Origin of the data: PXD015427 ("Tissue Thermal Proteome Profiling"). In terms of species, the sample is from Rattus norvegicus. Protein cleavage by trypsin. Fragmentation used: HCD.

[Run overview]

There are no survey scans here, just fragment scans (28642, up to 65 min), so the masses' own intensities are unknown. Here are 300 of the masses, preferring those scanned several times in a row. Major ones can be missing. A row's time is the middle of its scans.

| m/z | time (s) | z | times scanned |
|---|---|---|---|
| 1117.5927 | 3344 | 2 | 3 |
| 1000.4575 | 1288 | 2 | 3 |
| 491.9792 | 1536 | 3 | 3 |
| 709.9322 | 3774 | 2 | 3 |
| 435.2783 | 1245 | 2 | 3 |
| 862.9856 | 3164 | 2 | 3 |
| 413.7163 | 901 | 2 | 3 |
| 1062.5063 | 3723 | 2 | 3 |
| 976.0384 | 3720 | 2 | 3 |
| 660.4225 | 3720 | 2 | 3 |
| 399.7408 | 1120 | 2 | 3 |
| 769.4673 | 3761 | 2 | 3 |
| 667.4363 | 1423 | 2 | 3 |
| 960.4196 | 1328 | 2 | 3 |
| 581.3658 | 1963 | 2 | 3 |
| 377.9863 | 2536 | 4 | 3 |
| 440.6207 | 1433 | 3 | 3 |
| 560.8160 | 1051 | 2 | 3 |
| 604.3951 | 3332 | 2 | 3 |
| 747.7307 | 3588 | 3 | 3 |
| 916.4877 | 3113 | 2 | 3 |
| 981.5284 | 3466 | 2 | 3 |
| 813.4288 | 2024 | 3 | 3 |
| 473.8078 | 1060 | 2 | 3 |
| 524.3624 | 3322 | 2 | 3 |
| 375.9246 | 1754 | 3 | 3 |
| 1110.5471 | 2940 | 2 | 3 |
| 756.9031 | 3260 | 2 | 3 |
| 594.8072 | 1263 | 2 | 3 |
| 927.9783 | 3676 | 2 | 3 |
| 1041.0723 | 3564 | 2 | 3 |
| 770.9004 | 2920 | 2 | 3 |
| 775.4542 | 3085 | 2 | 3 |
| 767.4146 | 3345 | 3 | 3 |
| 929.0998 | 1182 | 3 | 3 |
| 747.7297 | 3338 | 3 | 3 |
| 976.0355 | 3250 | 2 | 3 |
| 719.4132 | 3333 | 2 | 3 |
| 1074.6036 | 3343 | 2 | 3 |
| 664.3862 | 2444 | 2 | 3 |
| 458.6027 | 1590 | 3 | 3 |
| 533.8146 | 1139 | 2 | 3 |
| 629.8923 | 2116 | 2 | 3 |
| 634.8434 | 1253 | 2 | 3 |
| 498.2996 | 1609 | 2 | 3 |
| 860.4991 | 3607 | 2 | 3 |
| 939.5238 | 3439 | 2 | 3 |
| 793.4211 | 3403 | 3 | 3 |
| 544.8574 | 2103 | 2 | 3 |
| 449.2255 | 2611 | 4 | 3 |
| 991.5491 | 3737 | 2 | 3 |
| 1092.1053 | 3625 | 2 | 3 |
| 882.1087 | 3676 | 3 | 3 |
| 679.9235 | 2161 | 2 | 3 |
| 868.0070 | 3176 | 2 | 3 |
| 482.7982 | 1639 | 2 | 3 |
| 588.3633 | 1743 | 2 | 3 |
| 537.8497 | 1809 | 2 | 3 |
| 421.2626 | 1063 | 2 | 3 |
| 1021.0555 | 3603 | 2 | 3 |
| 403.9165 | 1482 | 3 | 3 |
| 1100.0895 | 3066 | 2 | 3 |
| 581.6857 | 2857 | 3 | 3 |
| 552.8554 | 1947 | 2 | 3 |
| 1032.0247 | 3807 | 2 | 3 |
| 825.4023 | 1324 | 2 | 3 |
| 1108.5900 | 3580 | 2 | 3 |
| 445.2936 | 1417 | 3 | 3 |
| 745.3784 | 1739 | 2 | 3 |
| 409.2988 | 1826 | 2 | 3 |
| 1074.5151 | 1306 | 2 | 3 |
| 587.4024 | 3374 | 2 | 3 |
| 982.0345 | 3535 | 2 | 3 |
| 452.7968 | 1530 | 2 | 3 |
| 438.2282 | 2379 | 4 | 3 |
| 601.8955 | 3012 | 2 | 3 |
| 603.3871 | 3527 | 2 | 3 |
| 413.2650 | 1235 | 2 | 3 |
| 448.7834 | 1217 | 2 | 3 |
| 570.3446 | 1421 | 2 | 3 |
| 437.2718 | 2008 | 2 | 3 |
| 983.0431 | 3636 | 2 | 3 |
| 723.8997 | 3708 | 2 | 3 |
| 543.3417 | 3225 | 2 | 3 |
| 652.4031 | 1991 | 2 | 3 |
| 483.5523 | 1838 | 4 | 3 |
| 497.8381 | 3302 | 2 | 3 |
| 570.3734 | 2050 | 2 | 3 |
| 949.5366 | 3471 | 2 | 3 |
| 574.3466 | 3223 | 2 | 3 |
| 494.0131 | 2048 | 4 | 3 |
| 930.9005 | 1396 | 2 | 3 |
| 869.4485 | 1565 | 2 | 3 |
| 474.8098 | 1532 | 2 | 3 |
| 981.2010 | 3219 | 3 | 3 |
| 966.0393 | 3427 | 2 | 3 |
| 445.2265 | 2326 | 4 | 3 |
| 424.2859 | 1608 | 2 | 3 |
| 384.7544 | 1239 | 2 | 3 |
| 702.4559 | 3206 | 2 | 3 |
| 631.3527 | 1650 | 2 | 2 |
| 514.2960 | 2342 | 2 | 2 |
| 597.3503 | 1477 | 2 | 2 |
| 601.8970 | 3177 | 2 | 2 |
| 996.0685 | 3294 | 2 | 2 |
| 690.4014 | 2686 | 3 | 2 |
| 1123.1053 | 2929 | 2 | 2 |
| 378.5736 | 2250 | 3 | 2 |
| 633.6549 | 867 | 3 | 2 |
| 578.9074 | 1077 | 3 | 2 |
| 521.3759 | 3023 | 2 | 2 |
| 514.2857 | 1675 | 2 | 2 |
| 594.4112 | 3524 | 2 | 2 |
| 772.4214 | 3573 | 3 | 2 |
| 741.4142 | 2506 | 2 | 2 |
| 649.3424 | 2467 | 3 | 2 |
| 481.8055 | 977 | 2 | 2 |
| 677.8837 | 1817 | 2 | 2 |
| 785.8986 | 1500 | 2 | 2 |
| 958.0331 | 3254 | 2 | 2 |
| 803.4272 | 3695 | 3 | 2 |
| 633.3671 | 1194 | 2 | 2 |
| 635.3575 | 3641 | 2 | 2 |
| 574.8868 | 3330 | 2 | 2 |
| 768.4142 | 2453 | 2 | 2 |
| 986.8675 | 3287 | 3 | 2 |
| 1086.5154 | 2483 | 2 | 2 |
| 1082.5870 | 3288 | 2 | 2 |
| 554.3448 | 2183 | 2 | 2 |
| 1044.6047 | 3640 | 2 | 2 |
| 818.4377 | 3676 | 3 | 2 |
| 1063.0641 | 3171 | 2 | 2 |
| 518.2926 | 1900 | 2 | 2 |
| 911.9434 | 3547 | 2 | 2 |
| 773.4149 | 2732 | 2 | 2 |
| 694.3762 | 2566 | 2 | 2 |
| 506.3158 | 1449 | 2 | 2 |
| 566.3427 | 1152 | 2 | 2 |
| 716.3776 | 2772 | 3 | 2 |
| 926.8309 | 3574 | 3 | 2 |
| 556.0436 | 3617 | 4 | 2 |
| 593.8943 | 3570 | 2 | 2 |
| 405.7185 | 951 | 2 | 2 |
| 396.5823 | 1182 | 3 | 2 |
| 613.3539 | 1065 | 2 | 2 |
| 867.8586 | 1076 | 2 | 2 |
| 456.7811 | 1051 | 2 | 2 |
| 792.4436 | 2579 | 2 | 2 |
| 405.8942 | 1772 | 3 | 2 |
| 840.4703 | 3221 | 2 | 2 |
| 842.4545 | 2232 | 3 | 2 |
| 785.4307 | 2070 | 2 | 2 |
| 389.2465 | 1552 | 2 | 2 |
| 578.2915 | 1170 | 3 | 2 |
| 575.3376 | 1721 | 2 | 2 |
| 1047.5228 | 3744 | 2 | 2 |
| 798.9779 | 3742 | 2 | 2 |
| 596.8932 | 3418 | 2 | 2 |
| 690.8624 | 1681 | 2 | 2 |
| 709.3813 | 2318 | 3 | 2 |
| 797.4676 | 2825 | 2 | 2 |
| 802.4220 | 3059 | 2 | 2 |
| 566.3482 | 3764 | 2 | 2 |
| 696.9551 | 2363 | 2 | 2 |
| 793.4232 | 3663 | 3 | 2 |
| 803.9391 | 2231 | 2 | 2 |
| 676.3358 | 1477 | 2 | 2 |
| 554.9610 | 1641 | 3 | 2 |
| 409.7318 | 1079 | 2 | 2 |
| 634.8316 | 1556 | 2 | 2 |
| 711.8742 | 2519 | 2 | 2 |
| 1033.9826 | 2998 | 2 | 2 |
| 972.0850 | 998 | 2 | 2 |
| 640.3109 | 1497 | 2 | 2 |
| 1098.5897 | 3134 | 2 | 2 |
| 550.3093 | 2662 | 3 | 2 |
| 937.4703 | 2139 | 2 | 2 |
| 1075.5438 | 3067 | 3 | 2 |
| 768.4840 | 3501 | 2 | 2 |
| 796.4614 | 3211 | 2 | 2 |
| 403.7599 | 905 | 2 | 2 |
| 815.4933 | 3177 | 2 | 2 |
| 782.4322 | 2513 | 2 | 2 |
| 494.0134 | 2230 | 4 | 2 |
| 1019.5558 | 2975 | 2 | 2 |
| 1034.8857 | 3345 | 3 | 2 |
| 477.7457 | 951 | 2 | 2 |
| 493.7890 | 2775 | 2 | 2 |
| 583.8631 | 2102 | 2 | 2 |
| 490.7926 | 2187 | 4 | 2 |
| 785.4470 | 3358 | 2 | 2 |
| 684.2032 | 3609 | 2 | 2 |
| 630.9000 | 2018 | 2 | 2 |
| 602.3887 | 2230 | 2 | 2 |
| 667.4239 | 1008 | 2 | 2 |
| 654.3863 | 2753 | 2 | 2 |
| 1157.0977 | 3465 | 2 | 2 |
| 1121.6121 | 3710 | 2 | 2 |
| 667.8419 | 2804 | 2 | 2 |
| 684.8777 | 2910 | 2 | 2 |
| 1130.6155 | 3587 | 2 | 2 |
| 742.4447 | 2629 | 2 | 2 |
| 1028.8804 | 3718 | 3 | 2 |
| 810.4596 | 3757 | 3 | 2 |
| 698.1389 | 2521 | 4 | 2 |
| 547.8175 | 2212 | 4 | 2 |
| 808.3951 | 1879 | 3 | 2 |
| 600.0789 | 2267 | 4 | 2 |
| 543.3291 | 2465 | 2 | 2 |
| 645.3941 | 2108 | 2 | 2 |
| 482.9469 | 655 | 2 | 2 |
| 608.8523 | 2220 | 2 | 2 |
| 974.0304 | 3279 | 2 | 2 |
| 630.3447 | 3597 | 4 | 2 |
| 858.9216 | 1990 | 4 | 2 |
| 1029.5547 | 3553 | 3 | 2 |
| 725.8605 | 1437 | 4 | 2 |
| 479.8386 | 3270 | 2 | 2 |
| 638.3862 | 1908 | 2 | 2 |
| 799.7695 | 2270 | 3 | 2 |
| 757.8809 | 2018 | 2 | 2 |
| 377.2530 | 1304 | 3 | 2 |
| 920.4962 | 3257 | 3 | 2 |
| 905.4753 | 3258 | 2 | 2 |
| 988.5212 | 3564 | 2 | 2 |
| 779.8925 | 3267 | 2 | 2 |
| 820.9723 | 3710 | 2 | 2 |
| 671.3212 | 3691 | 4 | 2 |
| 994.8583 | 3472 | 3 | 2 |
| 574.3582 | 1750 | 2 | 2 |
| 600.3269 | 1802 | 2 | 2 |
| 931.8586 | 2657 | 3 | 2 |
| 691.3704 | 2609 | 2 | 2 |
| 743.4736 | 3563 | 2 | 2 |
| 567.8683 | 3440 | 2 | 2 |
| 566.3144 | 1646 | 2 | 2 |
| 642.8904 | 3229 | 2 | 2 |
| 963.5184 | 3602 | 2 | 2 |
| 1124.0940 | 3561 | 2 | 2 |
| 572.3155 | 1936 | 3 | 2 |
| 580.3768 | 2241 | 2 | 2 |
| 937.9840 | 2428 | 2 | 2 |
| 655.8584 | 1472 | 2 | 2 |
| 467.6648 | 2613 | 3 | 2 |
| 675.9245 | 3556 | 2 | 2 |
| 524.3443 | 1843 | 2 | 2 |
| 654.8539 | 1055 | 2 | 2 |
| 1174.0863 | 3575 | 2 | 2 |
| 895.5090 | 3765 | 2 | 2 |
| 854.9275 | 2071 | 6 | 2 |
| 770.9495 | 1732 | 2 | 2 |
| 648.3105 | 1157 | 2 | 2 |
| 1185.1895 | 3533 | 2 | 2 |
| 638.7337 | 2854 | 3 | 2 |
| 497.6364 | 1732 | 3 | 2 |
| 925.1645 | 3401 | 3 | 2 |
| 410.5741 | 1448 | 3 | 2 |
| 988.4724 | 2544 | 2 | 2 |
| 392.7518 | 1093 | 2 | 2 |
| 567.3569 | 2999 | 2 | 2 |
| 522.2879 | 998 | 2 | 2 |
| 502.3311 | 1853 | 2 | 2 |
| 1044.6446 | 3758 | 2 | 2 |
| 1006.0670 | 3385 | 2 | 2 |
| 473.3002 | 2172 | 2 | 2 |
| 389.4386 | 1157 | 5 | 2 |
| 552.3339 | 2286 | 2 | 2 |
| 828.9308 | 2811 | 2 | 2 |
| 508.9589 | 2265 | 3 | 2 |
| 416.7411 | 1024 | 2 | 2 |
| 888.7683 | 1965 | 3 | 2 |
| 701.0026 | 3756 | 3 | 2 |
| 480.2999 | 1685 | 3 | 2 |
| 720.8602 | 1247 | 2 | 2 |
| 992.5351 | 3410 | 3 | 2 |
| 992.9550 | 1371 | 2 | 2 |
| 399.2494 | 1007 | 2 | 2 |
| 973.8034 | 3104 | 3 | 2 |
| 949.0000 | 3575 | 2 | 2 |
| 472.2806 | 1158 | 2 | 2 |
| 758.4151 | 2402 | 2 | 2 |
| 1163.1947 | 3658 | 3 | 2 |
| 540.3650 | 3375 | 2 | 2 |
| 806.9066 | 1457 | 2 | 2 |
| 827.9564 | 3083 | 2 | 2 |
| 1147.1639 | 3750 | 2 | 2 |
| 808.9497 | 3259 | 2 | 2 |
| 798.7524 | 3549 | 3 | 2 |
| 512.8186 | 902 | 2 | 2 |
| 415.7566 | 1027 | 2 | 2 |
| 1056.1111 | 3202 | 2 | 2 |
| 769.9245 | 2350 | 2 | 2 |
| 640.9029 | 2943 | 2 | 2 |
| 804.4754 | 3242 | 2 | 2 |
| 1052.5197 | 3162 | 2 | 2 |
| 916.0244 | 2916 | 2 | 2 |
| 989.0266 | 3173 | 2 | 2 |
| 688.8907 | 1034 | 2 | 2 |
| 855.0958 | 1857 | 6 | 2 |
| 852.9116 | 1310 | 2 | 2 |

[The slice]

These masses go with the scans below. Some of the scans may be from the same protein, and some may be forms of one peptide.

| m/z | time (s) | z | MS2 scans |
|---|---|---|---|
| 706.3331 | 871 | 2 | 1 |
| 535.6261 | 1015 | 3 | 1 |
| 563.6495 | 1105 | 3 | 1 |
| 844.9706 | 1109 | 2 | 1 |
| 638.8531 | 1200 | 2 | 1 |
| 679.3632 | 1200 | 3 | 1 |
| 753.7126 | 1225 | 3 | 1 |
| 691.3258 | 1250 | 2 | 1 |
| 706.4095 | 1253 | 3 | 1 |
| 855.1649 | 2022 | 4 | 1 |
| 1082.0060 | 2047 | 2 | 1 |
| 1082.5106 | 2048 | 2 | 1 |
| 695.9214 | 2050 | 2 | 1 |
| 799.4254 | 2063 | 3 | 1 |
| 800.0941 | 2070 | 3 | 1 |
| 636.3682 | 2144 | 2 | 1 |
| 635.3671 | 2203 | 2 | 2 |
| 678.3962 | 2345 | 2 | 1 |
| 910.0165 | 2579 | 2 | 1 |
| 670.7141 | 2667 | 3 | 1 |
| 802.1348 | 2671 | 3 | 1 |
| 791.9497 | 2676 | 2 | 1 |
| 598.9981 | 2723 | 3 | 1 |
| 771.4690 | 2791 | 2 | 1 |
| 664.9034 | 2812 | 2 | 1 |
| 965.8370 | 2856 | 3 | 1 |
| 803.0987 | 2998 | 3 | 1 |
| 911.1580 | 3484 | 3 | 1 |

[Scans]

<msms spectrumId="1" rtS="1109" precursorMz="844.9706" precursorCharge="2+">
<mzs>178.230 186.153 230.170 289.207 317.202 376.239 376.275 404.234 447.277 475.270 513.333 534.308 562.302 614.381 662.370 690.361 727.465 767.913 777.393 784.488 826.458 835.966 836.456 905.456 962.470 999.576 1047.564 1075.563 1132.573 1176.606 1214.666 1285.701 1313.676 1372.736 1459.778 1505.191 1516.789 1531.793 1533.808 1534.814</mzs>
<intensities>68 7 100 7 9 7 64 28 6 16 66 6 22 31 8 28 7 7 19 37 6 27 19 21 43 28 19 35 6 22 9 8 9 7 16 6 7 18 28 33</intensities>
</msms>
Ions assigned:
y(1)+ +K[+229.1629]: 376.28
y(2)+ +H: 513.33
y(3)+ +T: 614.38
y(4)+ +L: 727.47
y(5)+ +G: 784.49
y(7)+ +SQ: 999.58
y(9)+ +SQ: 1214.67
y(10)+ +A: 1285.70
y(11)+ +S: 1372.74
b(1)+ +[+229.1629]-S: 317.20
b(2)+ +S: 404.23
b(3)+ +A: 475.27
b(4)+ +S: 562.30
b(5)+ +Q: 690.36
b(6)+ +S: 777.39
b(7)+ +Q: 905.46
b(8)+ +G: 962.47
b(9)+ +L: 1075.56
b(10)+ +T: 1176.61
a(1)+: 289.21
a(2)+: 376.24
a(3)+: 447.28
a(4)+: 534.31
a(5)+: 662.37
a(9)+: 1047.56
parent-H2O++: 835.97
parent-NH3++: 836.46
tag ion: 230.17
Sequence: [+229.1629]-SSASQSQGLTHK[+229.1629]
Assignment confidence: 0.99
Competing matches: none close
Source protein: Zinc finger FYVE-type containing 19 (Zfyve19, A0A8I6GL48)

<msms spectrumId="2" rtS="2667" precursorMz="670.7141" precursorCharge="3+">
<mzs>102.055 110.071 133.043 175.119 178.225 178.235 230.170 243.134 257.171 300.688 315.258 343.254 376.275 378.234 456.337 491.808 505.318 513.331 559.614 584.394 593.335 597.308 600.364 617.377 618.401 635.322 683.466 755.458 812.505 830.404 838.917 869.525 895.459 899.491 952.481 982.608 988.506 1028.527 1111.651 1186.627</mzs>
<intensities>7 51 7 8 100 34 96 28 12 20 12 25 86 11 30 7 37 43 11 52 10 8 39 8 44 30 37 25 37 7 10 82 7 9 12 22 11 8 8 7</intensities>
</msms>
Ions assigned:
y(1)+ +K[+229.1629]: 376.28
y(2)+ +H: 513.33
y(2)++: 257.17
y(3)+ +S: 600.36
y(3)++: 300.69
y(6)+ +NNA: 899.49
y(7)+ +E: 1028.53
b(1)+ +[+229.1629]-L: 343.25
b(2)+ +L: 456.34
b(3)+ +Q: 584.39
b(4)+ +V: 683.47
b(5)+ +E: 812.51
b(6)+ +G: 869.53
b(7)+ +L: 982.61
b(8)+ +E: 1111.65
a(1)+: 315.26
int(LE): 243.13
immonium E: 102.06
immonium H: 110.07
tag ion: 230.17
Sequence: [+229.1629]-LLQVEGLENNASHK[+229.1629]
Assignment confidence: 0.90
Competing matches: none close
Source protein: Endonuclease V (Endov, A0A0G2K5U3)

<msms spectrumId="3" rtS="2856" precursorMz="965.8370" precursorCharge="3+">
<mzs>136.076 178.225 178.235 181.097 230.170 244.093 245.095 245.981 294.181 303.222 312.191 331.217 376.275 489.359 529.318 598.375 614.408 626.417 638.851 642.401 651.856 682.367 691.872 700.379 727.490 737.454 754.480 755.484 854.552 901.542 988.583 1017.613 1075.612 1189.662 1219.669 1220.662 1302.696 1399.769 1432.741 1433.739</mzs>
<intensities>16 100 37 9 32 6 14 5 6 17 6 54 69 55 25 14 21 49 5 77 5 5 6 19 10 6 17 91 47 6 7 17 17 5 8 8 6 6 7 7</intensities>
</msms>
Ions assigned:
y(1)+ +K[+229.1629]: 376.28
y(2)+ +L: 489.36
y(3)+ +H: 626.42
y(4)+ +Q: 754.48
y(5)+ +F: 901.54
y(6)+ +S: 988.58
y(7)+ +S: 1075.61
y(9)+ +GS: 1219.67
b(1)+ +[+229.1629]-T: 331.22
b(3)+ +PT: 529.32
b(4)+ +L: 642.40
b(5)+ +I: 755.48
b(6)+ +V: 854.55
b(7)+ +Y: 1017.61
b(9)+ +GD: 1189.66
b(11)+ +QD: 1432.74
y(4)-NH3+: 737.45
y(10)-CH4SO+: 1302.70
a(1)+: 303.22
a(4)+: 614.41
a(5)+: 727.49
int(DQ): 244.09
int(PM[+15.9949]): 245.10
int(PTL-H2O): 294.18
int(PTL): 312.19
immonium Y: 136.08
tag ion: 230.17
y(9)+ 13C: 1220.66
b(11)+ 13C: 1433.74
Sequence: [+229.1629]-TPTLIVYGDQDPM[+15.9949]GSSSFQHLK[+229.1629]
Assignment confidence: 0.99
Competing matches: none close
Source protein: Putative protein-lysine deacylase ABHD14B (Abhd14b, Q6DGG1)

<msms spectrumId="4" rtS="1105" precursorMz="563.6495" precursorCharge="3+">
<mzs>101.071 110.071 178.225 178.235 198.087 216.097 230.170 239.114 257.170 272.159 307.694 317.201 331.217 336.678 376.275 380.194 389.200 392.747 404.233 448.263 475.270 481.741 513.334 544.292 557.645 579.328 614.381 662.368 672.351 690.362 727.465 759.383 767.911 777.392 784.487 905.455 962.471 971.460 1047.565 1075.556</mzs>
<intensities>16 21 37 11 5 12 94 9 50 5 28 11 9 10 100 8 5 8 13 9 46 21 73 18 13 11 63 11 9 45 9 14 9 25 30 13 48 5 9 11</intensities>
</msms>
Same neutral mass as scan 1, in a different charge state and at about the same time. Shared peaks include scan 1's b(7)+, b(8)+, b(9)+, y(1)+, y(2)+, y(3)+, y(4)+ and y(5)+.
Ions assigned:
y(1)+ +K[+229.1629]: 376.28
y(2)+ +H: 513.33
y(2)++: 257.17
y(3)+ +T: 614.38
y(3)++: 307.69
y(4)+ +L: 727.47
y(5)+ +G: 784.49
y(5)++: 392.75
b(1)+ +[+229.1629]-S: 317.20
b(2)+ +S: 404.23
b(3)+ +A: 475.27
b(5)+ +SQ: 690.36
b(6)+ +S: 777.39
b(7)+ +Q: 905.46
b(8)+ +G: 962.47
b(9)+ +L: 1075.56
y(6)-NH3++: 448.26
b(4)-H2O+: 544.29
b(5)-H2O+: 672.35
b(6)-H2O+: 759.38
a(5)+: 662.37
a(9)+: 1047.57
parent-H2O+++: 557.65
int(SQ-H2O): 198.09
int(SQ): 216.10
int(TH): 239.11
int(GLT): 272.16
immonium Q: 101.07
immonium H: 110.07
tag ion: 230.17
Sequence: [+229.1629]-SSASQSQGLTHK[+229.1629]
Assignment confidence: 0.99
Competing matches: none close
Source protein: Zinc finger FYVE-type containing 19 (Zfyve19, A0A8I6GL48)

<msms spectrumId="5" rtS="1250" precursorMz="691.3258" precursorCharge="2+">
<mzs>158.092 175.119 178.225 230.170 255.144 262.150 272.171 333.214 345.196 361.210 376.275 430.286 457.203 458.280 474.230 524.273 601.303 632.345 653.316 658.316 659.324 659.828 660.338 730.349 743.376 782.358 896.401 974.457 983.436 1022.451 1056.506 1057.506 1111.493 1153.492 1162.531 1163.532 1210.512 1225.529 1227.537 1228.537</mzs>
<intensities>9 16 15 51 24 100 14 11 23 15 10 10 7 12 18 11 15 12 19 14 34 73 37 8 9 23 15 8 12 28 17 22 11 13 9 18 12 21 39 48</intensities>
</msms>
Ions assigned:
y(1)+ +R: 175.12
y(2)+ +S: 262.15
y(4)+ +PD: 474.23
b(1)+ +[+229.1629]-D: 345.20
b(2)+ +I: 458.28
b(4)+ +SD: 660.34
y(1)-NH3+: 158.09
y(4)-NH3+: 457.20
y(6)-CH4SO+: 658.32
b(5)-CH4SO+: 743.38
b(8)-CH4SO+: 1056.51
a(2)+: 430.29
a(4)+: 632.35
parent-CH4SO++: 659.32
tag ion: 230.17
Sequence: [+229.1629]-DISDM[+15.9949]TPDSR
Assignment confidence: 0.99
Competing matches: none close
Source protein: Trafficking protein particle complex subunit 12 (Trappc12, D3ZE49)

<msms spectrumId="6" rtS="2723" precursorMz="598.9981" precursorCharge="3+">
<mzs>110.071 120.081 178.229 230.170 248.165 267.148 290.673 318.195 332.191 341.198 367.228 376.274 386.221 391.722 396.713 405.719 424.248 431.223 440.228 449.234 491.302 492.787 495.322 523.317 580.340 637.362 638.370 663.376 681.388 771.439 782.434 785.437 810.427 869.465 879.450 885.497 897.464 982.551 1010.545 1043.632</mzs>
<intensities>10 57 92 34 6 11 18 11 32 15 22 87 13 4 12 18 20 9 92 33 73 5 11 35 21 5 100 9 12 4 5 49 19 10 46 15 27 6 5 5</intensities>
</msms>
Ions assigned:
y(1)+ +K[+229.1629]: 376.27
y(2)+ +D: 491.30
y(3)+ +F: 638.37
y(4)+ +F: 785.44
b(1)+ +[+229.1629]-H: 367.23
b(2)+ +G: 424.25
b(3)+ +V: 523.32
b(4)+ +G: 580.34
b(4)++: 290.67
b(5)+ +T: 681.39
b(5)++: 341.20
b(6)+ +E: 810.43
b(6)++: 405.72
b(7)+ +S: 897.46
b(7)++: 449.23
b(8)+ +L: 1010.55
b(5)-H2O+: 663.38
b(5)-H2O++: 332.19
b(6)-H2O++: 396.71
b(7)-H2O+: 879.45
b(7)-H2O++: 440.23
a(3)+: 495.32
a(6)+: 782.43
a(7)+: 869.47
a(8)+: 982.55
immonium H: 110.07
immonium F: 120.08
tag ion: 230.17
Sequence: [+229.1629]-HGVGTESLFFDK[+229.1629]
Assignment confidence: 0.99
Competing matches: none close
Source protein: Paired amphipathic helix protein Sin3a (Sin3a, D3ZBP2)

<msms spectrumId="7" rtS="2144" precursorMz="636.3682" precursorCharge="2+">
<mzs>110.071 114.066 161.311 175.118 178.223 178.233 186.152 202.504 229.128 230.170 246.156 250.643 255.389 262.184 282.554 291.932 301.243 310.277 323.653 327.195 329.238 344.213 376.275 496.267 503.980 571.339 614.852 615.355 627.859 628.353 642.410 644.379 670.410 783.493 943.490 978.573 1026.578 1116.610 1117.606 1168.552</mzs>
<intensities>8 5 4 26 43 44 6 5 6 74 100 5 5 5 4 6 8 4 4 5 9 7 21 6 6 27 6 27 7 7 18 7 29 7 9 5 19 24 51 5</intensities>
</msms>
Ions assigned:
y(1)+ +R: 175.12
y(2)+ +A: 246.16
y(8)+: 943.49
b(1)+ +[+229.1629]-V: 329.24
b(3)+ +QN: 571.34
b(4)+ +V: 670.41
b(5)+ +L: 783.49
b(7)+ +QD: 1026.58
y(2)-NH3+: 229.13
a(1)+: 301.24
a(4)+: 642.41
parent-NH3++: 627.86
tag ion: 230.17
Sequence: [+229.1629]-VQNVLQDAR
Assignment confidence: 0.99
Competing matches: none close
Source protein: RCG56853, isoform CRA_a (Slc25a53, A6KNU8)

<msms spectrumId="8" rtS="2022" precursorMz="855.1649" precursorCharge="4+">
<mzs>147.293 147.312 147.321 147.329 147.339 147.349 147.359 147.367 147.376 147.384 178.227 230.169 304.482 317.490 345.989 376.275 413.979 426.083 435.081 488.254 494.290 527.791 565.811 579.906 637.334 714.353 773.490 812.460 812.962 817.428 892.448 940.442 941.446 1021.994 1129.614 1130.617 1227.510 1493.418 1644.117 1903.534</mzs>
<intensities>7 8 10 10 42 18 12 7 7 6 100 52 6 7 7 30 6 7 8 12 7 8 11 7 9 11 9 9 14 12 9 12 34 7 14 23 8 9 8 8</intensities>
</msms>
Ions assigned: no ion series assigned
Sequence: not identified

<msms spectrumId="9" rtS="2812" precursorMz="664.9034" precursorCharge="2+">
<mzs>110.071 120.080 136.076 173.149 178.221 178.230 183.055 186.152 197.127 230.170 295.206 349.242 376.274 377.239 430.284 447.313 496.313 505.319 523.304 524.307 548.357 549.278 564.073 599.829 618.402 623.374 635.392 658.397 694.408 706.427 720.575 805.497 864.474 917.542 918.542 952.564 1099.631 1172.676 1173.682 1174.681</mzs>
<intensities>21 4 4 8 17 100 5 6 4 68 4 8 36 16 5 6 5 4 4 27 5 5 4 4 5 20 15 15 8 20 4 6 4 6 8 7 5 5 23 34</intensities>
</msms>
Ions assigned:
y(1)+ +K[+229.1629]: 376.27
y(2)+ +A: 447.31
y(3)+ +T: 548.36
y(4)+ +S: 635.39
y(5)+ +A: 706.43
y(6)+ +V: 805.50
y(7)+ +F: 952.56
b(1)+ +[+229.1629]-F: 377.24
b(2)+ +F: 524.31
b(3)+ +V: 623.37
b(4)+ +A: 694.41
y(2)-NH3+: 430.28
b(6)-H2O+: 864.47
a(1)+: 349.24
a(2)+: 496.31
immonium F: 120.08
tag ion: 230.17
Sequence: [+229.1629]-FFVASTAK[+229.1629]
Assignment confidence: 0.99
Competing matches: none close
Source protein: Succinate--CoA ligase [GDP-forming] subunit beta, mitochondrial (Suclg2, A0A8I6AHY6)

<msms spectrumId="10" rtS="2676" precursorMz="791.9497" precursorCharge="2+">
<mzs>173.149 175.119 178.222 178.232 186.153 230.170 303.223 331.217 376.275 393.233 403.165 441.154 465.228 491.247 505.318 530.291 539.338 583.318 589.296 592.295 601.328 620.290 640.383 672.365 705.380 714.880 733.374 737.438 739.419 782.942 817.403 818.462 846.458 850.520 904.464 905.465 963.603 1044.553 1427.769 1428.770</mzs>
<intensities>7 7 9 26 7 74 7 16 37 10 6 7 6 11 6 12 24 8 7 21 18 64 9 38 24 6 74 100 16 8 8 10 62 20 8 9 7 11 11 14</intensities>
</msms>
Ions assigned:
y(1)+ +K[+229.1629]: 376.28
y(2)+ +Y: 539.34
y(3)+ +T: 640.38
y(4)+ +P: 737.44
y(5)+ +L: 850.52
y(6)+ +L: 963.60
b(1)+ +[+229.1629]-T: 331.22
b(2)+ +C[+57.0215]: 491.25
b(3)+ +E: 620.29
b(4)+ +L: 733.37
b(5)+ +L: 846.46
b(7)+ +PT: 1044.55
a(1)+: 303.22
a(3)+: 592.30
a(4)+: 705.38
a(5)+: 818.46
parent-H2O++: 782.94
int(C[+57.0215]EL): 403.17
tag ion: 230.17
Sequence: [+229.1629]-TC[+57.0215]ELLPTYK[+229.1629]
Assignment confidence: 0.99
Competing matches: none close
Source protein: Serpin family B member 9 (Serpinb9, A0A8I6A0T8)

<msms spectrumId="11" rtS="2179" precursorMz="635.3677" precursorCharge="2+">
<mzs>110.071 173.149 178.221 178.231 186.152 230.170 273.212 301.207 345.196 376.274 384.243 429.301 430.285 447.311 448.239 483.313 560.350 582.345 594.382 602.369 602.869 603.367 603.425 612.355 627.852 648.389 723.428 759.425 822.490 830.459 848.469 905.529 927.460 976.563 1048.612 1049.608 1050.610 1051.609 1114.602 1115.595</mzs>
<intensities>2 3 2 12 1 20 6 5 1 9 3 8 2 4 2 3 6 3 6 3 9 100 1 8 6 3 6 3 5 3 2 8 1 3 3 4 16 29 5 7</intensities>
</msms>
Ions assigned:
y(1)+ +K[+229.1629]: 376.27
y(2)+ +A: 447.31
y(3)+ +F: 594.38
y(4)+ +E: 723.43
y(5)+ +V: 822.49
b(1)+ +[+229.1629]-A: 301.21
b(2)+ +M[+15.9949]: 448.24
y(2)-H2O+: 429.30
y(2)-NH3+: 430.29
y(6)-CH4SO+: 905.53
b(2)-CH4SO+: 384.24
b(3)-CH4SO+: 483.31
b(4)-CH4SO+: 612.36
b(5)-CH4SO+: 759.43
b(6)-CH4SO+: 830.46
a(1)+: 273.21
parent-CH4SO++: 603.37
tag ion: 230.17
Sequence: [+229.1629]-AM[+15.9949]VEFAK[+229.1629]
Assignment confidence: 0.90
Competing matches: none close
Source protein: E3 SUMO-protein ligase NSE2 (Nsmce2, Q4V8A0)

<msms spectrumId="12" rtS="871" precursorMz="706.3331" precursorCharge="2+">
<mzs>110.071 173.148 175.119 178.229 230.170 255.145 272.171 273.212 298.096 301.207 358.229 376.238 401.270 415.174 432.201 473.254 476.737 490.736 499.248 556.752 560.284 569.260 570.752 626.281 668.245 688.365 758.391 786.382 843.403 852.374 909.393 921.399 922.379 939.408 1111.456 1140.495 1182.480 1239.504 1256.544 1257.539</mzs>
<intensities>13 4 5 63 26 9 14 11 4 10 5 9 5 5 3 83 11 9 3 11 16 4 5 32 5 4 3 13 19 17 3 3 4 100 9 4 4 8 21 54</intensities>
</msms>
Ions assigned:
y(1)+ +R: 175.12
y(2)+ +P: 272.17
y(3)+ +C[+57.0215]: 432.20
y(4)+ +H: 569.26
y(5)+ +G: 626.28
y(7)+ +PE: 852.37
y(8)+ +S: 939.41
y(10)+ +GN[+0.9840]: 1111.46
b(1)+ +[+229.1629]-A: 301.21
b(2)+ +G: 358.23
b(3)+ +N[+0.9840]: 473.25
b(4)+ +S: 560.28
b(6)+ +PE: 786.38
b(7)+ +G: 843.40
b(8)++ +H: 490.74
b(9)+ +C[+57.0215]: 1140.50
b(9)++: 570.75
y(2)-NH3+: 255.15
y(3)-NH3+: 415.17
y(8)-H2O+: 921.40
y(8)-NH3+: 922.38
a(1)+: 273.21
a(6)+: 758.39
int(HC[+57.0215]): 298.10
immonium H: 110.07
tag ion: 230.17
Sequence: [+229.1629]-AGN[+0.9840]SPEGHC[+57.0215]PR
Assignment confidence: 0.99
Competing matches: none close
Source protein: Selenocysteine-specific elongation factor (Eefsec, A0A8I6AN39)

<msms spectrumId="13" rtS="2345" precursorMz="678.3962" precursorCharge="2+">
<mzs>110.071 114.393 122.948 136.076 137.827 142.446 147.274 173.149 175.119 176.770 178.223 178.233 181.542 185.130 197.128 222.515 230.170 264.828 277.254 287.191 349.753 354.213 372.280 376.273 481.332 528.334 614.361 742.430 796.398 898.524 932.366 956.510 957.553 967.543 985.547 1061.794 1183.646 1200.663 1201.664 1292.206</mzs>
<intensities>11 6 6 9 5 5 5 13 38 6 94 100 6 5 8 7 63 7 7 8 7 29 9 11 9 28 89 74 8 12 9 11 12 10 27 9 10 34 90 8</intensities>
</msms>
Ions assigned:
y(1)+ +R: 175.12
y(6)+: 614.36
y(9)+ +QVD: 956.51
b(1)+ +[+229.1629]-G: 287.19
b(3)+ +LQ: 528.33
b(5)+ +VD: 742.43
b(7)+ +VG: 898.52
b(8)+ +S: 985.55
y(3)-NH3+: 354.21
b(8)-H2O+: 967.54
a(2)+: 372.28
a(8)+: 957.55
tag ion: 230.17
Sequence: [+229.1629]-GLQVDVGSPVR
Assignment confidence: 0.99
Competing matches: none close
Source protein: Ubiquitin carboxyl-terminal hydrolase CYLD (Cyld, Q66H62)

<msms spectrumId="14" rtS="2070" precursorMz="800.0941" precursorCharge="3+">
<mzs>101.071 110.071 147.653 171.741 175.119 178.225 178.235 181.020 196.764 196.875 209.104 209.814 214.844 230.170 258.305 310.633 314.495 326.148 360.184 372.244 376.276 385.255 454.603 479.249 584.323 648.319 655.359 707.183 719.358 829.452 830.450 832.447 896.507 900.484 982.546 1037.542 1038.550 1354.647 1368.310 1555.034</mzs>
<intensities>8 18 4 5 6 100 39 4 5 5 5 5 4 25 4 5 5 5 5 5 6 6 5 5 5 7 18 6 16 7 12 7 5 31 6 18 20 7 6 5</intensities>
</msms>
Ions assigned:
y(1)+ +R: 175.12
y(3)+ +PL: 385.26
y(7)+: 829.45
y(8)+ +A: 900.48
y(9)+ +H: 1037.54
b(2)+ +[+229.1629]-AA: 372.24
b(4)+ +M[+15.9949]E: 648.32
b(5)+ +A: 719.36
b(6)+ +L: 832.45
y(15)-H2O++: 830.45
b(4)-CH4SO+: 584.32
b(5)-CH4SO+: 655.36
b(7)-CH4SO+: 896.51
immonium Q: 101.07
immonium H: 110.07
tag ion: 230.17
y(9)+ 13C: 1038.55
Sequence: [+229.1629]-AAM[+15.9949]EALQSQALHATSQQPLR as its M+2 isotope
Assignment confidence: 0.90
Competing matches: none close
Source protein: Septin-8 (Septin8, B0BNF1)

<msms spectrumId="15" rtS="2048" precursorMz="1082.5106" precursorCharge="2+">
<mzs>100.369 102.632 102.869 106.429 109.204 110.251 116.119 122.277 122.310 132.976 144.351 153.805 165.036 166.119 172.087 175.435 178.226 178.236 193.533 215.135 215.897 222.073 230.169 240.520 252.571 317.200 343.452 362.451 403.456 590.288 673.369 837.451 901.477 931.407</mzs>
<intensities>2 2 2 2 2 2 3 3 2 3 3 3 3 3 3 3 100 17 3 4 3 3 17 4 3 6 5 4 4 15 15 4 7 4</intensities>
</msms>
Ions assigned:
y(5)+: 590.29
y(8)+ +PED: 931.41
b(1)+ +[+229.1629]-S: 317.20
b(4)+ +LQD: 673.37
b(6)+ +LD: 901.48
tag ion: 230.17
Sequence: [+229.1629]-SLQDLDM[+15.9949]PSPEDEGQTR as its M+1 isotope
Assignment confidence: 0.80
Competing matches: none of these (prob. 0.20)
Source protein: Bromodomain containing 7 (Brd7, A0A0G2JTM7), if the peptide is right

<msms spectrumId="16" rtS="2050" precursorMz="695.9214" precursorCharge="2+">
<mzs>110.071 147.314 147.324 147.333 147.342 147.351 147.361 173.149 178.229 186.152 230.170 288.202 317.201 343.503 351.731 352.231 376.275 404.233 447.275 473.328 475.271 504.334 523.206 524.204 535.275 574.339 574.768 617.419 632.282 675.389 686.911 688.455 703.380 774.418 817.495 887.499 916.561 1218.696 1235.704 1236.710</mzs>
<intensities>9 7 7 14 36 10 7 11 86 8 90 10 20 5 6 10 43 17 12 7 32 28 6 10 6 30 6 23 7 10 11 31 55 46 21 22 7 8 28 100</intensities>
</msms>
Ions assigned:
y(1)+ +K[+229.1629]: 376.28
y(2)+ +Q: 504.33
y(3)+ +L: 617.42
y(4)+ +A: 688.46
y(5)+ +E: 817.50
y(6)+ +V: 916.56
b(1)+ +[+229.1629]-S: 317.20
b(2)+ +S: 404.23
b(3)+ +A: 475.27
b(4)+ +V: 574.34
b(5)+ +E: 703.38
b(6)+ +A: 774.42
b(7)+ +L: 887.50
a(3)+: 447.28
a(5)+: 675.39
parent-H2O++: 686.91
tag ion: 230.17
Sequence: [+229.1629]-SSAVEALQK[+229.1629]
Assignment confidence: 0.99
Competing matches: none close
Source protein: PWWP domain-containing DNA repair factor 3A (Pwwp3a, B1H224)

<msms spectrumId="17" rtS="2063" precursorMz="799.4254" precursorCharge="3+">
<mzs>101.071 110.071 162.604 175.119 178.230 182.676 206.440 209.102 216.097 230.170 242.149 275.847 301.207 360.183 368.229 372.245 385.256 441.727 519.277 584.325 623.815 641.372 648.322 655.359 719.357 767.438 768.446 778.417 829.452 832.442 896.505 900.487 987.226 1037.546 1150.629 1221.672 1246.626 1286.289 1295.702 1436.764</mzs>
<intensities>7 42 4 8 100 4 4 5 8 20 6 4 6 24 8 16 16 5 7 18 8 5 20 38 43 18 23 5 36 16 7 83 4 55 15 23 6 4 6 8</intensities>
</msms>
Ions assigned:
y(1)+ +R: 175.12
y(3)+ +PL: 385.26
y(5)+ +QQ: 641.37
y(7)+ +TS: 829.45
y(8)+ +A: 900.49
y(9)+ +H: 1037.55
y(10)+ +L: 1150.63
y(11)+ +A: 1221.67
y(13)+ +SQ: 1436.76
b(1)+ +[+229.1629]-A: 301.21
b(2)+ +A: 372.25
b(3)+ +M[+15.9949]: 519.28
b(4)+ +E: 648.32
b(5)+ +A: 719.36
b(6)+ +L: 832.44
b(10)+: 1246.63
y(3)-NH3+: 368.23
b(4)-CH4SO+: 584.33
b(5)-CH4SO+: 655.36
b(6)-CH4SO+: 768.45
b(7)-CH4SO+: 896.51
int(HA): 209.10
int(QS): 216.10
int(LQ): 242.15
immonium Q: 101.07
immonium H: 110.07
tag ion: 230.17
Sequence: [+229.1629]-AAM[+15.9949]EALQSQALHATSQQPLR
Assignment confidence: 0.99
Competing matches: none close
Source protein: Septin-8 (Septin8, B0BNF1)

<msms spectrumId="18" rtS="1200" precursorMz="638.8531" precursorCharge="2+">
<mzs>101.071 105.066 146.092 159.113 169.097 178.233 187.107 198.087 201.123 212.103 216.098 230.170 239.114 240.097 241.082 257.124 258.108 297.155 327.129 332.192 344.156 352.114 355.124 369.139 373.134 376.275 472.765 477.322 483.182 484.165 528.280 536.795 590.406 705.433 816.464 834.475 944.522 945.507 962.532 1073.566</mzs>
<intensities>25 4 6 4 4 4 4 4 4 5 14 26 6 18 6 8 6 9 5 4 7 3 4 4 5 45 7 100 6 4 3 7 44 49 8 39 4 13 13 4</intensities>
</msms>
Ions assigned:
y(1)+ +K[+229.1629]: 376.28
y(2)+ +T: 477.32
y(3)+ +I: 590.41
y(4)+ +D: 705.43
y(5)+ +E: 834.48
y(6)+ +Q: 962.53
b(2)+ +VS: 187.11
y(5)-H2O+: 816.46
y(6)-H2O+: 944.52
y(6)-NH3+: 945.51
y(6)-H2O++: 472.77
y(7)-NH3+: 1073.57
y(7)-H2O++: 536.80
b(2)-H2O+: 169.10
b(3)-H2O+: 297.16
a(2)+: 159.11
int(SQ-H2O): 198.09
int(SQ): 216.10
int(QE-H2O): 240.10
int(QQ): 257.12
int(QE): 258.11
int(SQQ): 344.16
int(QED-H2O): 355.12
int(QED): 373.13
immonium Q: 101.07
tag ion: 230.17
Sequence: VSQQEDITK[+229.1629]
Assignment confidence: 0.99
Competing matches: none close
Source protein: Inositol monophosphatase 1 (Impa1, P97697)

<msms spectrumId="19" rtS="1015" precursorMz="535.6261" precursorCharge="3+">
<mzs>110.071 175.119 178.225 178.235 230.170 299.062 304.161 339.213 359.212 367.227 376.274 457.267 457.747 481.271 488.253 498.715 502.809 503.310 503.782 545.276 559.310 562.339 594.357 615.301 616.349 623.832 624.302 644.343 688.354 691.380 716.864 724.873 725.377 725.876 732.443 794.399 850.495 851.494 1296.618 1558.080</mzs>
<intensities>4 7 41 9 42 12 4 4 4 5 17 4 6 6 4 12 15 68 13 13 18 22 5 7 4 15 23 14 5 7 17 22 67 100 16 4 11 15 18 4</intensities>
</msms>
Ions assigned:
y(1)+ +K[+229.1629]: 376.27
y(3)+ +GE: 562.34
y(4)+ +E: 691.38
y(6)++ +NR: 481.27
y(8)++ +GV: 559.31
y(9)++ +E: 623.83
b(1)+ +[+229.1629]-E: 359.21
b(2)+ +E: 488.25
b(3)+ +G: 545.28
b(4)+ +V: 644.34
b(6)++ +NR: 457.75
b(9)++ +EGE: 615.30
a(4)+: 616.35
tag ion: 230.17
Sequence: [+229.1629]-EEGVNREGEK[+229.1629]
Assignment confidence: 0.99
Competing matches: none close
Source protein: Similar to RIKEN cDNA 2610029G23 (Predicted), isoform CRA_a (Pbdc1, A6IV25)

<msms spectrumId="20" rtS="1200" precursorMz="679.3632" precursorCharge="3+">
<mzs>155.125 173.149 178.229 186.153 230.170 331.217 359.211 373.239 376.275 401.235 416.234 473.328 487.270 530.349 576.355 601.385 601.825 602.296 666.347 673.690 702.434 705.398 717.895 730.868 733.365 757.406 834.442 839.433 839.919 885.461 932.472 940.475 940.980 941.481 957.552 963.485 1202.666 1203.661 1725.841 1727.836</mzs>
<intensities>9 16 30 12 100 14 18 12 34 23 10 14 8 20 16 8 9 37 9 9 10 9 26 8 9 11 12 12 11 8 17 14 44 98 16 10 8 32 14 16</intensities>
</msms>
Ions assigned:
y(1)+ +K[+229.1629]: 376.28
y(3)+ +AE: 576.36
y(4)+ +E: 705.40
y(5)+ +E: 834.44
y(6)+ +E: 963.49
y(8)++ +NK[+229.1629]: 717.90
y(11)++ +GAD: 839.43
b(1)+ +[+229.1629]-E: 359.21
b(2)+ +G: 416.23
b(3)+ +A: 487.27
b(4)+ +D: 602.30
b(7)++ +NK[+229.1629]E: 601.83
b(8)++ +E: 666.35
b(9)++ +E: 730.87
a(1)+: 331.22
parent-NH3+++: 673.69
tag ion: 230.17
Sequence: [+229.1629]-EGADNK[+229.1629]EEEAEK[+229.1629]
Assignment confidence: 0.99
Competing matches: none close
Source protein: Similar to RIKEN cDNA 2610029G23 (Predicted), isoform CRA_a (Pbdc1, A6IV25)

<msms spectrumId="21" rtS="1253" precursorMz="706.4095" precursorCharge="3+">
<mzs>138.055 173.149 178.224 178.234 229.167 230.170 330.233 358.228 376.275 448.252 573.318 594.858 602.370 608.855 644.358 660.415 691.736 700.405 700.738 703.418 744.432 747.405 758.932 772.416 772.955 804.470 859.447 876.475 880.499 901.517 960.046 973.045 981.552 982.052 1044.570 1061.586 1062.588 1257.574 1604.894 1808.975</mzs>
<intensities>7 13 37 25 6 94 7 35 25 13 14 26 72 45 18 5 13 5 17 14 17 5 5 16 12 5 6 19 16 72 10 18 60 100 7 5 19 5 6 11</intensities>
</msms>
Ions assigned:
y(1)+ +K[+229.1629]: 376.28
y(3)+ +PE: 602.37
y(4)+ +T: 703.42
y(5)+ +T: 804.47
y(6)+ +P: 901.52
y(10)++: 772.96
y(12)++ +SQ: 880.50
b(1)+ +[+229.1629]-Q: 358.23
b(3)+ +SQ: 573.32
b(4)+ +A: 644.36
b(5)+ +Q: 772.42
b(6)+ +S: 859.45
b(7)++ +K[+229.1629]: 608.86
a(1)+: 330.23
parent-H2O+++: 700.41
parent-NH3+++: 700.74
tag ion: 230.17
Sequence: [+229.1629]-QSQAQSK[+229.1629]PTTPEK[+229.1629]
Assignment confidence: 0.99
Competing matches: none close
Source protein: Brefeldin A-inhibited guanine nucleotide-exchange protein 2 (Arfgef2, Q7TSU1)

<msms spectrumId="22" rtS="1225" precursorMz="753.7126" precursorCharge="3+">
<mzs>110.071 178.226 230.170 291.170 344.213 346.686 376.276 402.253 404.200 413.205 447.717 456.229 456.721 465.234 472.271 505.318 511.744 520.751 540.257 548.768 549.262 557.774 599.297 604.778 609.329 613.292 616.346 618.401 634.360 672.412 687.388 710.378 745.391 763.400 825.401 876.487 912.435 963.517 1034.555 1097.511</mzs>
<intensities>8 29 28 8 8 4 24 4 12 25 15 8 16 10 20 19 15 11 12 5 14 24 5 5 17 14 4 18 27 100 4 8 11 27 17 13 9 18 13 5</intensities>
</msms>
Ions assigned:
y(1)+ +K[+229.1629]: 376.28
y(2)+ +E: 505.32
y(3)+ +E: 634.36
y(4)+ +E: 763.40
y(5)+ +L: 876.49
y(6)+ +S: 963.52
y(7)+ +A: 1034.56
b(1)+ +[+229.1629]-N: 344.21
b(2)+ +Q: 472.27
b(3)+ +H: 609.33
b(4)+ +T: 710.38
b(5)+ +D: 825.40
b(5)++: 413.21
b(6)+ +S: 912.44
b(6)++: 456.72
b(7)++ +Q: 520.75
b(8)+ +G: 1097.51
b(8)++: 549.26
b(9)++ +Q: 613.29
y(3)-H2O+: 616.35
y(4)-H2O+: 745.39
b(4)-H2O++: 346.69
b(5)-H2O++: 404.20
b(6)-H2O++: 447.72
b(7)-H2O++: 511.74
b(8)-H2O++: 540.26
b(9)-NH3++: 604.78
immonium H: 110.07
tag ion: 230.17
Sequence: [+229.1629]-NQHTDSQGQASLEEEK[+229.1629]
Assignment confidence: 0.99
Competing matches: none close
Source protein: Zinc finger FYVE-type containing 19 (Zfyve19, A0A8I6GL48)

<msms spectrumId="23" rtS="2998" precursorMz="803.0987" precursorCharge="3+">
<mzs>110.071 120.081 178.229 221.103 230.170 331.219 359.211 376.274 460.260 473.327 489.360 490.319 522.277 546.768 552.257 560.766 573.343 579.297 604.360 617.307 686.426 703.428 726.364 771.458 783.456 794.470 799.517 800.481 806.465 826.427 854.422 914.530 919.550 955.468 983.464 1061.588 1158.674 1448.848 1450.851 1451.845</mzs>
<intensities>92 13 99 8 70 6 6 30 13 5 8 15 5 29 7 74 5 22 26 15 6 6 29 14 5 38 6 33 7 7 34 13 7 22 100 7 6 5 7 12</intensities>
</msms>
Ions assigned:
y(1)+ +K[+229.1629]: 376.27
y(2)+ +N: 490.32
y(3)+ +N: 604.36
y(4)+ +V: 703.43
y(5)+ +P: 800.48
y(6)+ +N: 914.53
y(7)+ +F: 1061.59
b(1)+ +[+229.1629]-E: 359.21
b(2)+ +Y: 522.28
b(3)+ +G: 579.30
b(4)+ +F: 726.36
b(5)+ +Q: 854.42
b(6)+ +E: 983.46
b(7)++ +H: 560.77
b(8)++ +L: 617.31
y(5)-NH3+: 783.46
b(7)-NH3++: 552.26
a(1)+: 331.22
a(5)+: 826.43
a(6)+: 955.47
immonium H: 110.07
immonium F: 120.08
tag ion: 230.17
Sequence: [+229.1629]-EYGFQEHLIFNPVNNK[+229.1629]
Assignment confidence: 0.99
Competing matches: none close
Source protein: Cilia- and flagella-associated protein 251 (A0ABK0LK42)

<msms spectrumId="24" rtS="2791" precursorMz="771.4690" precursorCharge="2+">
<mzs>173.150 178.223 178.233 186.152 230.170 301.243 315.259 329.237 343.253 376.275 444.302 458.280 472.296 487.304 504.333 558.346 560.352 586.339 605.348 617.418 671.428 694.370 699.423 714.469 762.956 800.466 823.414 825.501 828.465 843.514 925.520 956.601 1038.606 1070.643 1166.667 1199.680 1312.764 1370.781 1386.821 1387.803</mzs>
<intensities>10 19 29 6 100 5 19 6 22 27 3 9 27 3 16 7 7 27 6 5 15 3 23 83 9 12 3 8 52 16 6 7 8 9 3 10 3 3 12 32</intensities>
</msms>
Ions assigned:
y(1)+ +K[+229.1629]: 376.28
y(2)+ +Q: 504.33
y(3)+ +L: 617.42
y(4)+ +P: 714.47
y(5)+ +E: 843.51
y(6)+ +L: 956.60
y(7)+ +N: 1070.64
y(8)+ +E: 1199.68
b(1)+ +[+229.1629]-I: 343.25
b(2)+ +E: 472.30
b(3)+ +N: 586.34
b(4)+ +L: 699.42
b(5)+ +E: 828.47
b(6)+ +P: 925.52
b(7)+ +L: 1038.61
b(8)+ +Q: 1166.67
y(2)-NH3+: 487.30
y(5)-H2O+: 825.50
a(1)+: 315.26
a(2)+: 444.30
a(3)+: 558.35
a(4)+: 671.43
a(5)+: 800.47
parent-NH3++: 762.96
tag ion: 230.17
Sequence: [+229.1629]-IENLEPLQK[+229.1629]
Assignment confidence: 0.99
Competing matches: none close
Source protein: Dynein axonemal assembly factor 1 (Dnaaf1, Q6AYH9)

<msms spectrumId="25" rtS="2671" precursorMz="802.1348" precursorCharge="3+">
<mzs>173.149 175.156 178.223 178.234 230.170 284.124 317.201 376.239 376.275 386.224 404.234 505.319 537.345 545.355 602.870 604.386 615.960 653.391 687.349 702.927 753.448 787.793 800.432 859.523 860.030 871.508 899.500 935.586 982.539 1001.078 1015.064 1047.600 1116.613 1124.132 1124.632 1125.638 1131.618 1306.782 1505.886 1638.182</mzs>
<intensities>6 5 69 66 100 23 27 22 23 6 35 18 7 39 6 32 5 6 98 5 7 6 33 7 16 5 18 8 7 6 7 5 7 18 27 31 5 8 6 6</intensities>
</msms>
Ions assigned:
y(1)+ +K[+229.1629]: 376.28
y(2)+ +E: 505.32
y(3)+ +V: 604.39
y(5)++ +QK[+229.1629]: 545.36
y(6)++ +D: 602.87
y(7)++ +T: 653.39
y(8)++ +V: 702.93
y(9)+ +T: 1505.89
y(9)++: 753.45
y(11)++ +LV: 859.52
y(14)++ +PAD: 1001.08
b(1)+ +[+229.1629]-S: 317.20
b(2)+ +S: 404.23
b(5)+ +PAD: 687.35
b(6)+ +L: 800.43
b(7)+ +V: 899.50
b(15)++: 1015.06
b(2)-H2O+: 386.22
b(8)-H2O+: 982.54
a(2)+: 376.24
a(7)+: 871.51
int(PAD): 284.12
tag ion: 230.17
Sequence: [+229.1629]-SSPADLVTVTDQK[+229.1629]VEK[+229.1629]
Assignment confidence: 0.99
Competing matches: none close
Source protein: Inositol monophosphatase 1 (Impa1, P97697)

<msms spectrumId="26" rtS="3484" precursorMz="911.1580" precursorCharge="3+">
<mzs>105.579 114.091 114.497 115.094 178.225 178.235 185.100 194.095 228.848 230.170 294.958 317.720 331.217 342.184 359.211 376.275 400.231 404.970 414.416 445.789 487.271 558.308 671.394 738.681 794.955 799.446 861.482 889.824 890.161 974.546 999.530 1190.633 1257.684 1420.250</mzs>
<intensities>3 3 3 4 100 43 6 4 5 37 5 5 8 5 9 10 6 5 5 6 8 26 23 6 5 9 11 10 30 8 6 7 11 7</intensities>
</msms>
Ions assigned:
y(1)+ +K[+229.1629]: 376.28
y(3)++ +ER: 331.22
b(1)+ +[+229.1629]-E: 359.21
b(2)+ +Q: 487.27
b(3)+ +A: 558.31
b(4)+ +L: 671.39
b(5)+ +Q: 799.45
b(7)+ +EA: 999.53
parent-CH4SO+++: 889.82
tag ion: 230.17
parent-CH4SO+++ 13C: 890.16
Sequence: [+229.1629]-EQALQEAM[+15.9949]AQLEQLELERK[+229.1629]
Assignment confidence: 0.90
Competing matches: none close
Source protein: Switching B-cell complex subunit SWAP70 (Swap70, D3ZRE7)

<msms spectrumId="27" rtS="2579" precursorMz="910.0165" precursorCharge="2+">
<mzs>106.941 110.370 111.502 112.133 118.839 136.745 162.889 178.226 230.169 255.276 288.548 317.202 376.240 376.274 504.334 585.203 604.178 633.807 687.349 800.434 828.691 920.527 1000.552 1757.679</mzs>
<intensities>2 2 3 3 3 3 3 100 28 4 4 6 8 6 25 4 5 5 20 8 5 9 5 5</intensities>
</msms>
Against scan 25, this peptide measures about 585.36 Da lighter. Recurring here: that scan's b(1)+, b(5)+, b(6)+ and y(1)+. Moved by the same mass: scan 25's y(9)+ to 920.53 (y(6)+ here).
Ions assigned:
y(1)+ +K[+229.1629]: 376.27
y(2)+ +Q: 504.33
y(6)+: 920.53
b(1)+ +[+229.1629]-S: 317.20
b(5)+: 687.35
b(6)+ +L: 800.43
b(8)+ +VT: 1000.55
a(2)+: 376.24
tag ion: 230.17
Sequence: [+229.1629]-SSPADLVTVTDQK[+229.1629]
Assignment confidence: 0.99
Competing matches: none close
Source protein: Inositol monophosphatase 1 (Impa1, P97697)

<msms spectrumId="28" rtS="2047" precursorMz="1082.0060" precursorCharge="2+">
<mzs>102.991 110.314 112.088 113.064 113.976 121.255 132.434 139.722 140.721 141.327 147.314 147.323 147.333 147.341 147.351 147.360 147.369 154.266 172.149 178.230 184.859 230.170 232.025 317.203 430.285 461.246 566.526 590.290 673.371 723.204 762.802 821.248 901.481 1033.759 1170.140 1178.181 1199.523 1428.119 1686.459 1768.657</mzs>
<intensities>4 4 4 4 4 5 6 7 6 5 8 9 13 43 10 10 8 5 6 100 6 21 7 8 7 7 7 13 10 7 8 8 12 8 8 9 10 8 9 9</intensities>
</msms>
Ions assigned:
y(4)+: 461.25
y(5)+ +E: 590.29
b(1)+ +[+229.1629]-S: 317.20
b(2)+ +L: 430.29
b(4)+ +QD: 673.37
b(6)+ +LD: 901.48
immonium R-NH3: 112.09
tag ion: 230.17
Sequence: [+229.1629]-SLQDLDM[+15.9949]PSPEDEGQTR
Assignment confidence: 0.90
Competing matches: none close
Source protein: Bromodomain containing 7 (Brd7, A0A0G2JTM7)

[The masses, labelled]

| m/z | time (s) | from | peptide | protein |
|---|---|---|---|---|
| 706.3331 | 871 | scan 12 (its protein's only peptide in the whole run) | [+229.1629]-AGN[+0.9840]SPEGHC[+57.0215]PR | Eefsec (rests on one peptide) |
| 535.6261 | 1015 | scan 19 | [+229.1629]-EEGVNREGEK[+229.1629] | Pbdc1 |
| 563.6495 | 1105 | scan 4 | [+229.1629]-SSASQSQGLTHK[+229.1629] | Zfyve19 |
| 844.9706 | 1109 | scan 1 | [+229.1629]-SSASQSQGLTHK[+229.1629] | Zfyve19 |
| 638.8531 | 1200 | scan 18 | VSQQEDITK[+229.1629] | Impa1 |
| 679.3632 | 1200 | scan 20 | [+229.1629]-EGADNK[+229.1629]EEEAEK[+229.1629] | Pbdc1 |
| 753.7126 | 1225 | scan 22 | [+229.1629]-NQHTDSQGQASLEEEK[+229.1629] | Zfyve19 |
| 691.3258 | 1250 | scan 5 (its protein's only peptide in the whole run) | [+229.1629]-DISDM[+15.9949]TPDSR | Trappc12 (rests on one peptide) |
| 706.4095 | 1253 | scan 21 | [+229.1629]-QSQAQSK[+229.1629]PTTPEK[+229.1629] | Arfgef2 |
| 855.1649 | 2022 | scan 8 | unlabelled | - |
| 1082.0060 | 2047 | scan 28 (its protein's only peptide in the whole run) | [+229.1629]-SLQDLDM[+15.9949]PSPEDEGQTR | Brd7 (rests on one peptide) |
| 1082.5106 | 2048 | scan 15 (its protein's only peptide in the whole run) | [+229.1629]-SLQDLDM[+15.9949]PSPEDEGQTR as its M+1 isotope (uncertain) | Brd7, if the peptide is right (rests on one peptide) |
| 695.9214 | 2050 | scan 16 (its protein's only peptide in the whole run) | [+229.1629]-SSAVEALQK[+229.1629] | Pwwp3a (rests on one peptide) |
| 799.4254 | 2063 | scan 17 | [+229.1629]-AAM[+15.9949]EALQSQALHATSQQPLR | Septin8 |
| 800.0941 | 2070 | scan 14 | [+229.1629]-AAM[+15.9949]EALQSQALHATSQQPLR as its M+2 isotope | Septin8 |
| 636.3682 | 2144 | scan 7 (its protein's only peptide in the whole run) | [+229.1629]-VQNVLQDAR | Slc25a53 (rests on one peptide) |
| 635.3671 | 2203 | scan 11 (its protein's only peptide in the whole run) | [+229.1629]-AM[+15.9949]VEFAK[+229.1629] | Nsmce2 (rests on one peptide) |
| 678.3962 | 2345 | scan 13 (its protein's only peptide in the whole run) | [+229.1629]-GLQVDVGSPVR | Cyld (rests on one peptide) |
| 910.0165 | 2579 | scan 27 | [+229.1629]-SSPADLVTVTDQK[+229.1629] | Impa1 |
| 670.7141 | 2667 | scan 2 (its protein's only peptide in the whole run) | [+229.1629]-LLQVEGLENNASHK[+229.1629] | Endov (rests on one peptide) |
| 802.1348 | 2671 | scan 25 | [+229.1629]-SSPADLVTVTDQK[+229.1629]VEK[+229.1629] | Impa1 |
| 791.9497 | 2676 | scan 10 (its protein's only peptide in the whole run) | [+229.1629]-TC[+57.0215]ELLPTYK[+229.1629] | Serpinb9 (rests on one peptide) |
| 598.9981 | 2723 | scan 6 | [+229.1629]-HGVGTESLFFDK[+229.1629] | Sin3a |
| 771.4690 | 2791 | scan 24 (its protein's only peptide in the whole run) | [+229.1629]-IENLEPLQK[+229.1629] | Dnaaf1 (rests on one peptide) |
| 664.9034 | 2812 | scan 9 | [+229.1629]-FFVASTAK[+229.1629] | Suclg2 |
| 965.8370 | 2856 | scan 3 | [+229.1629]-TPTLIVYGDQDPM[+15.9949]GSSSFQHLK[+229.1629] | Abhd14b |
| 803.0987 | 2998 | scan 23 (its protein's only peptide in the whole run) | [+229.1629]-EYGFQEHLIFNPVNNK[+229.1629] | Cilia- and flagella-associated protein 251 (A0ABK0LK42) (rests on one peptide) |
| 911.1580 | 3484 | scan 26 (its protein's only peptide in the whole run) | [+229.1629]-EQALQEAM[+15.9949]AQLEQLELERK[+229.1629] | Swap70 (rests on one peptide) |

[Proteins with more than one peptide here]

- Scans 1, 4 and 22: 2 peptides of Zinc finger FYVE-type containing 19 (Zfyve19, A0A8I6GL48). These scans cover residues 128-139 and 255-270 of its 427 residues.
- Scans 18, 25 and 27: 3 peptides of Inositol monophosphatase 1 (Impa1, P97697). These scans cover residues 37-52 and 148-156 of its 277 residues.
- Scans 19 and 20: 2 peptides of Similar to RIKEN cDNA 2610029G23 (Predicted), isoform CRA_a (Pbdc1, A6IV25). These scans cover residues 169-180 and 189-198 of its 198 residues.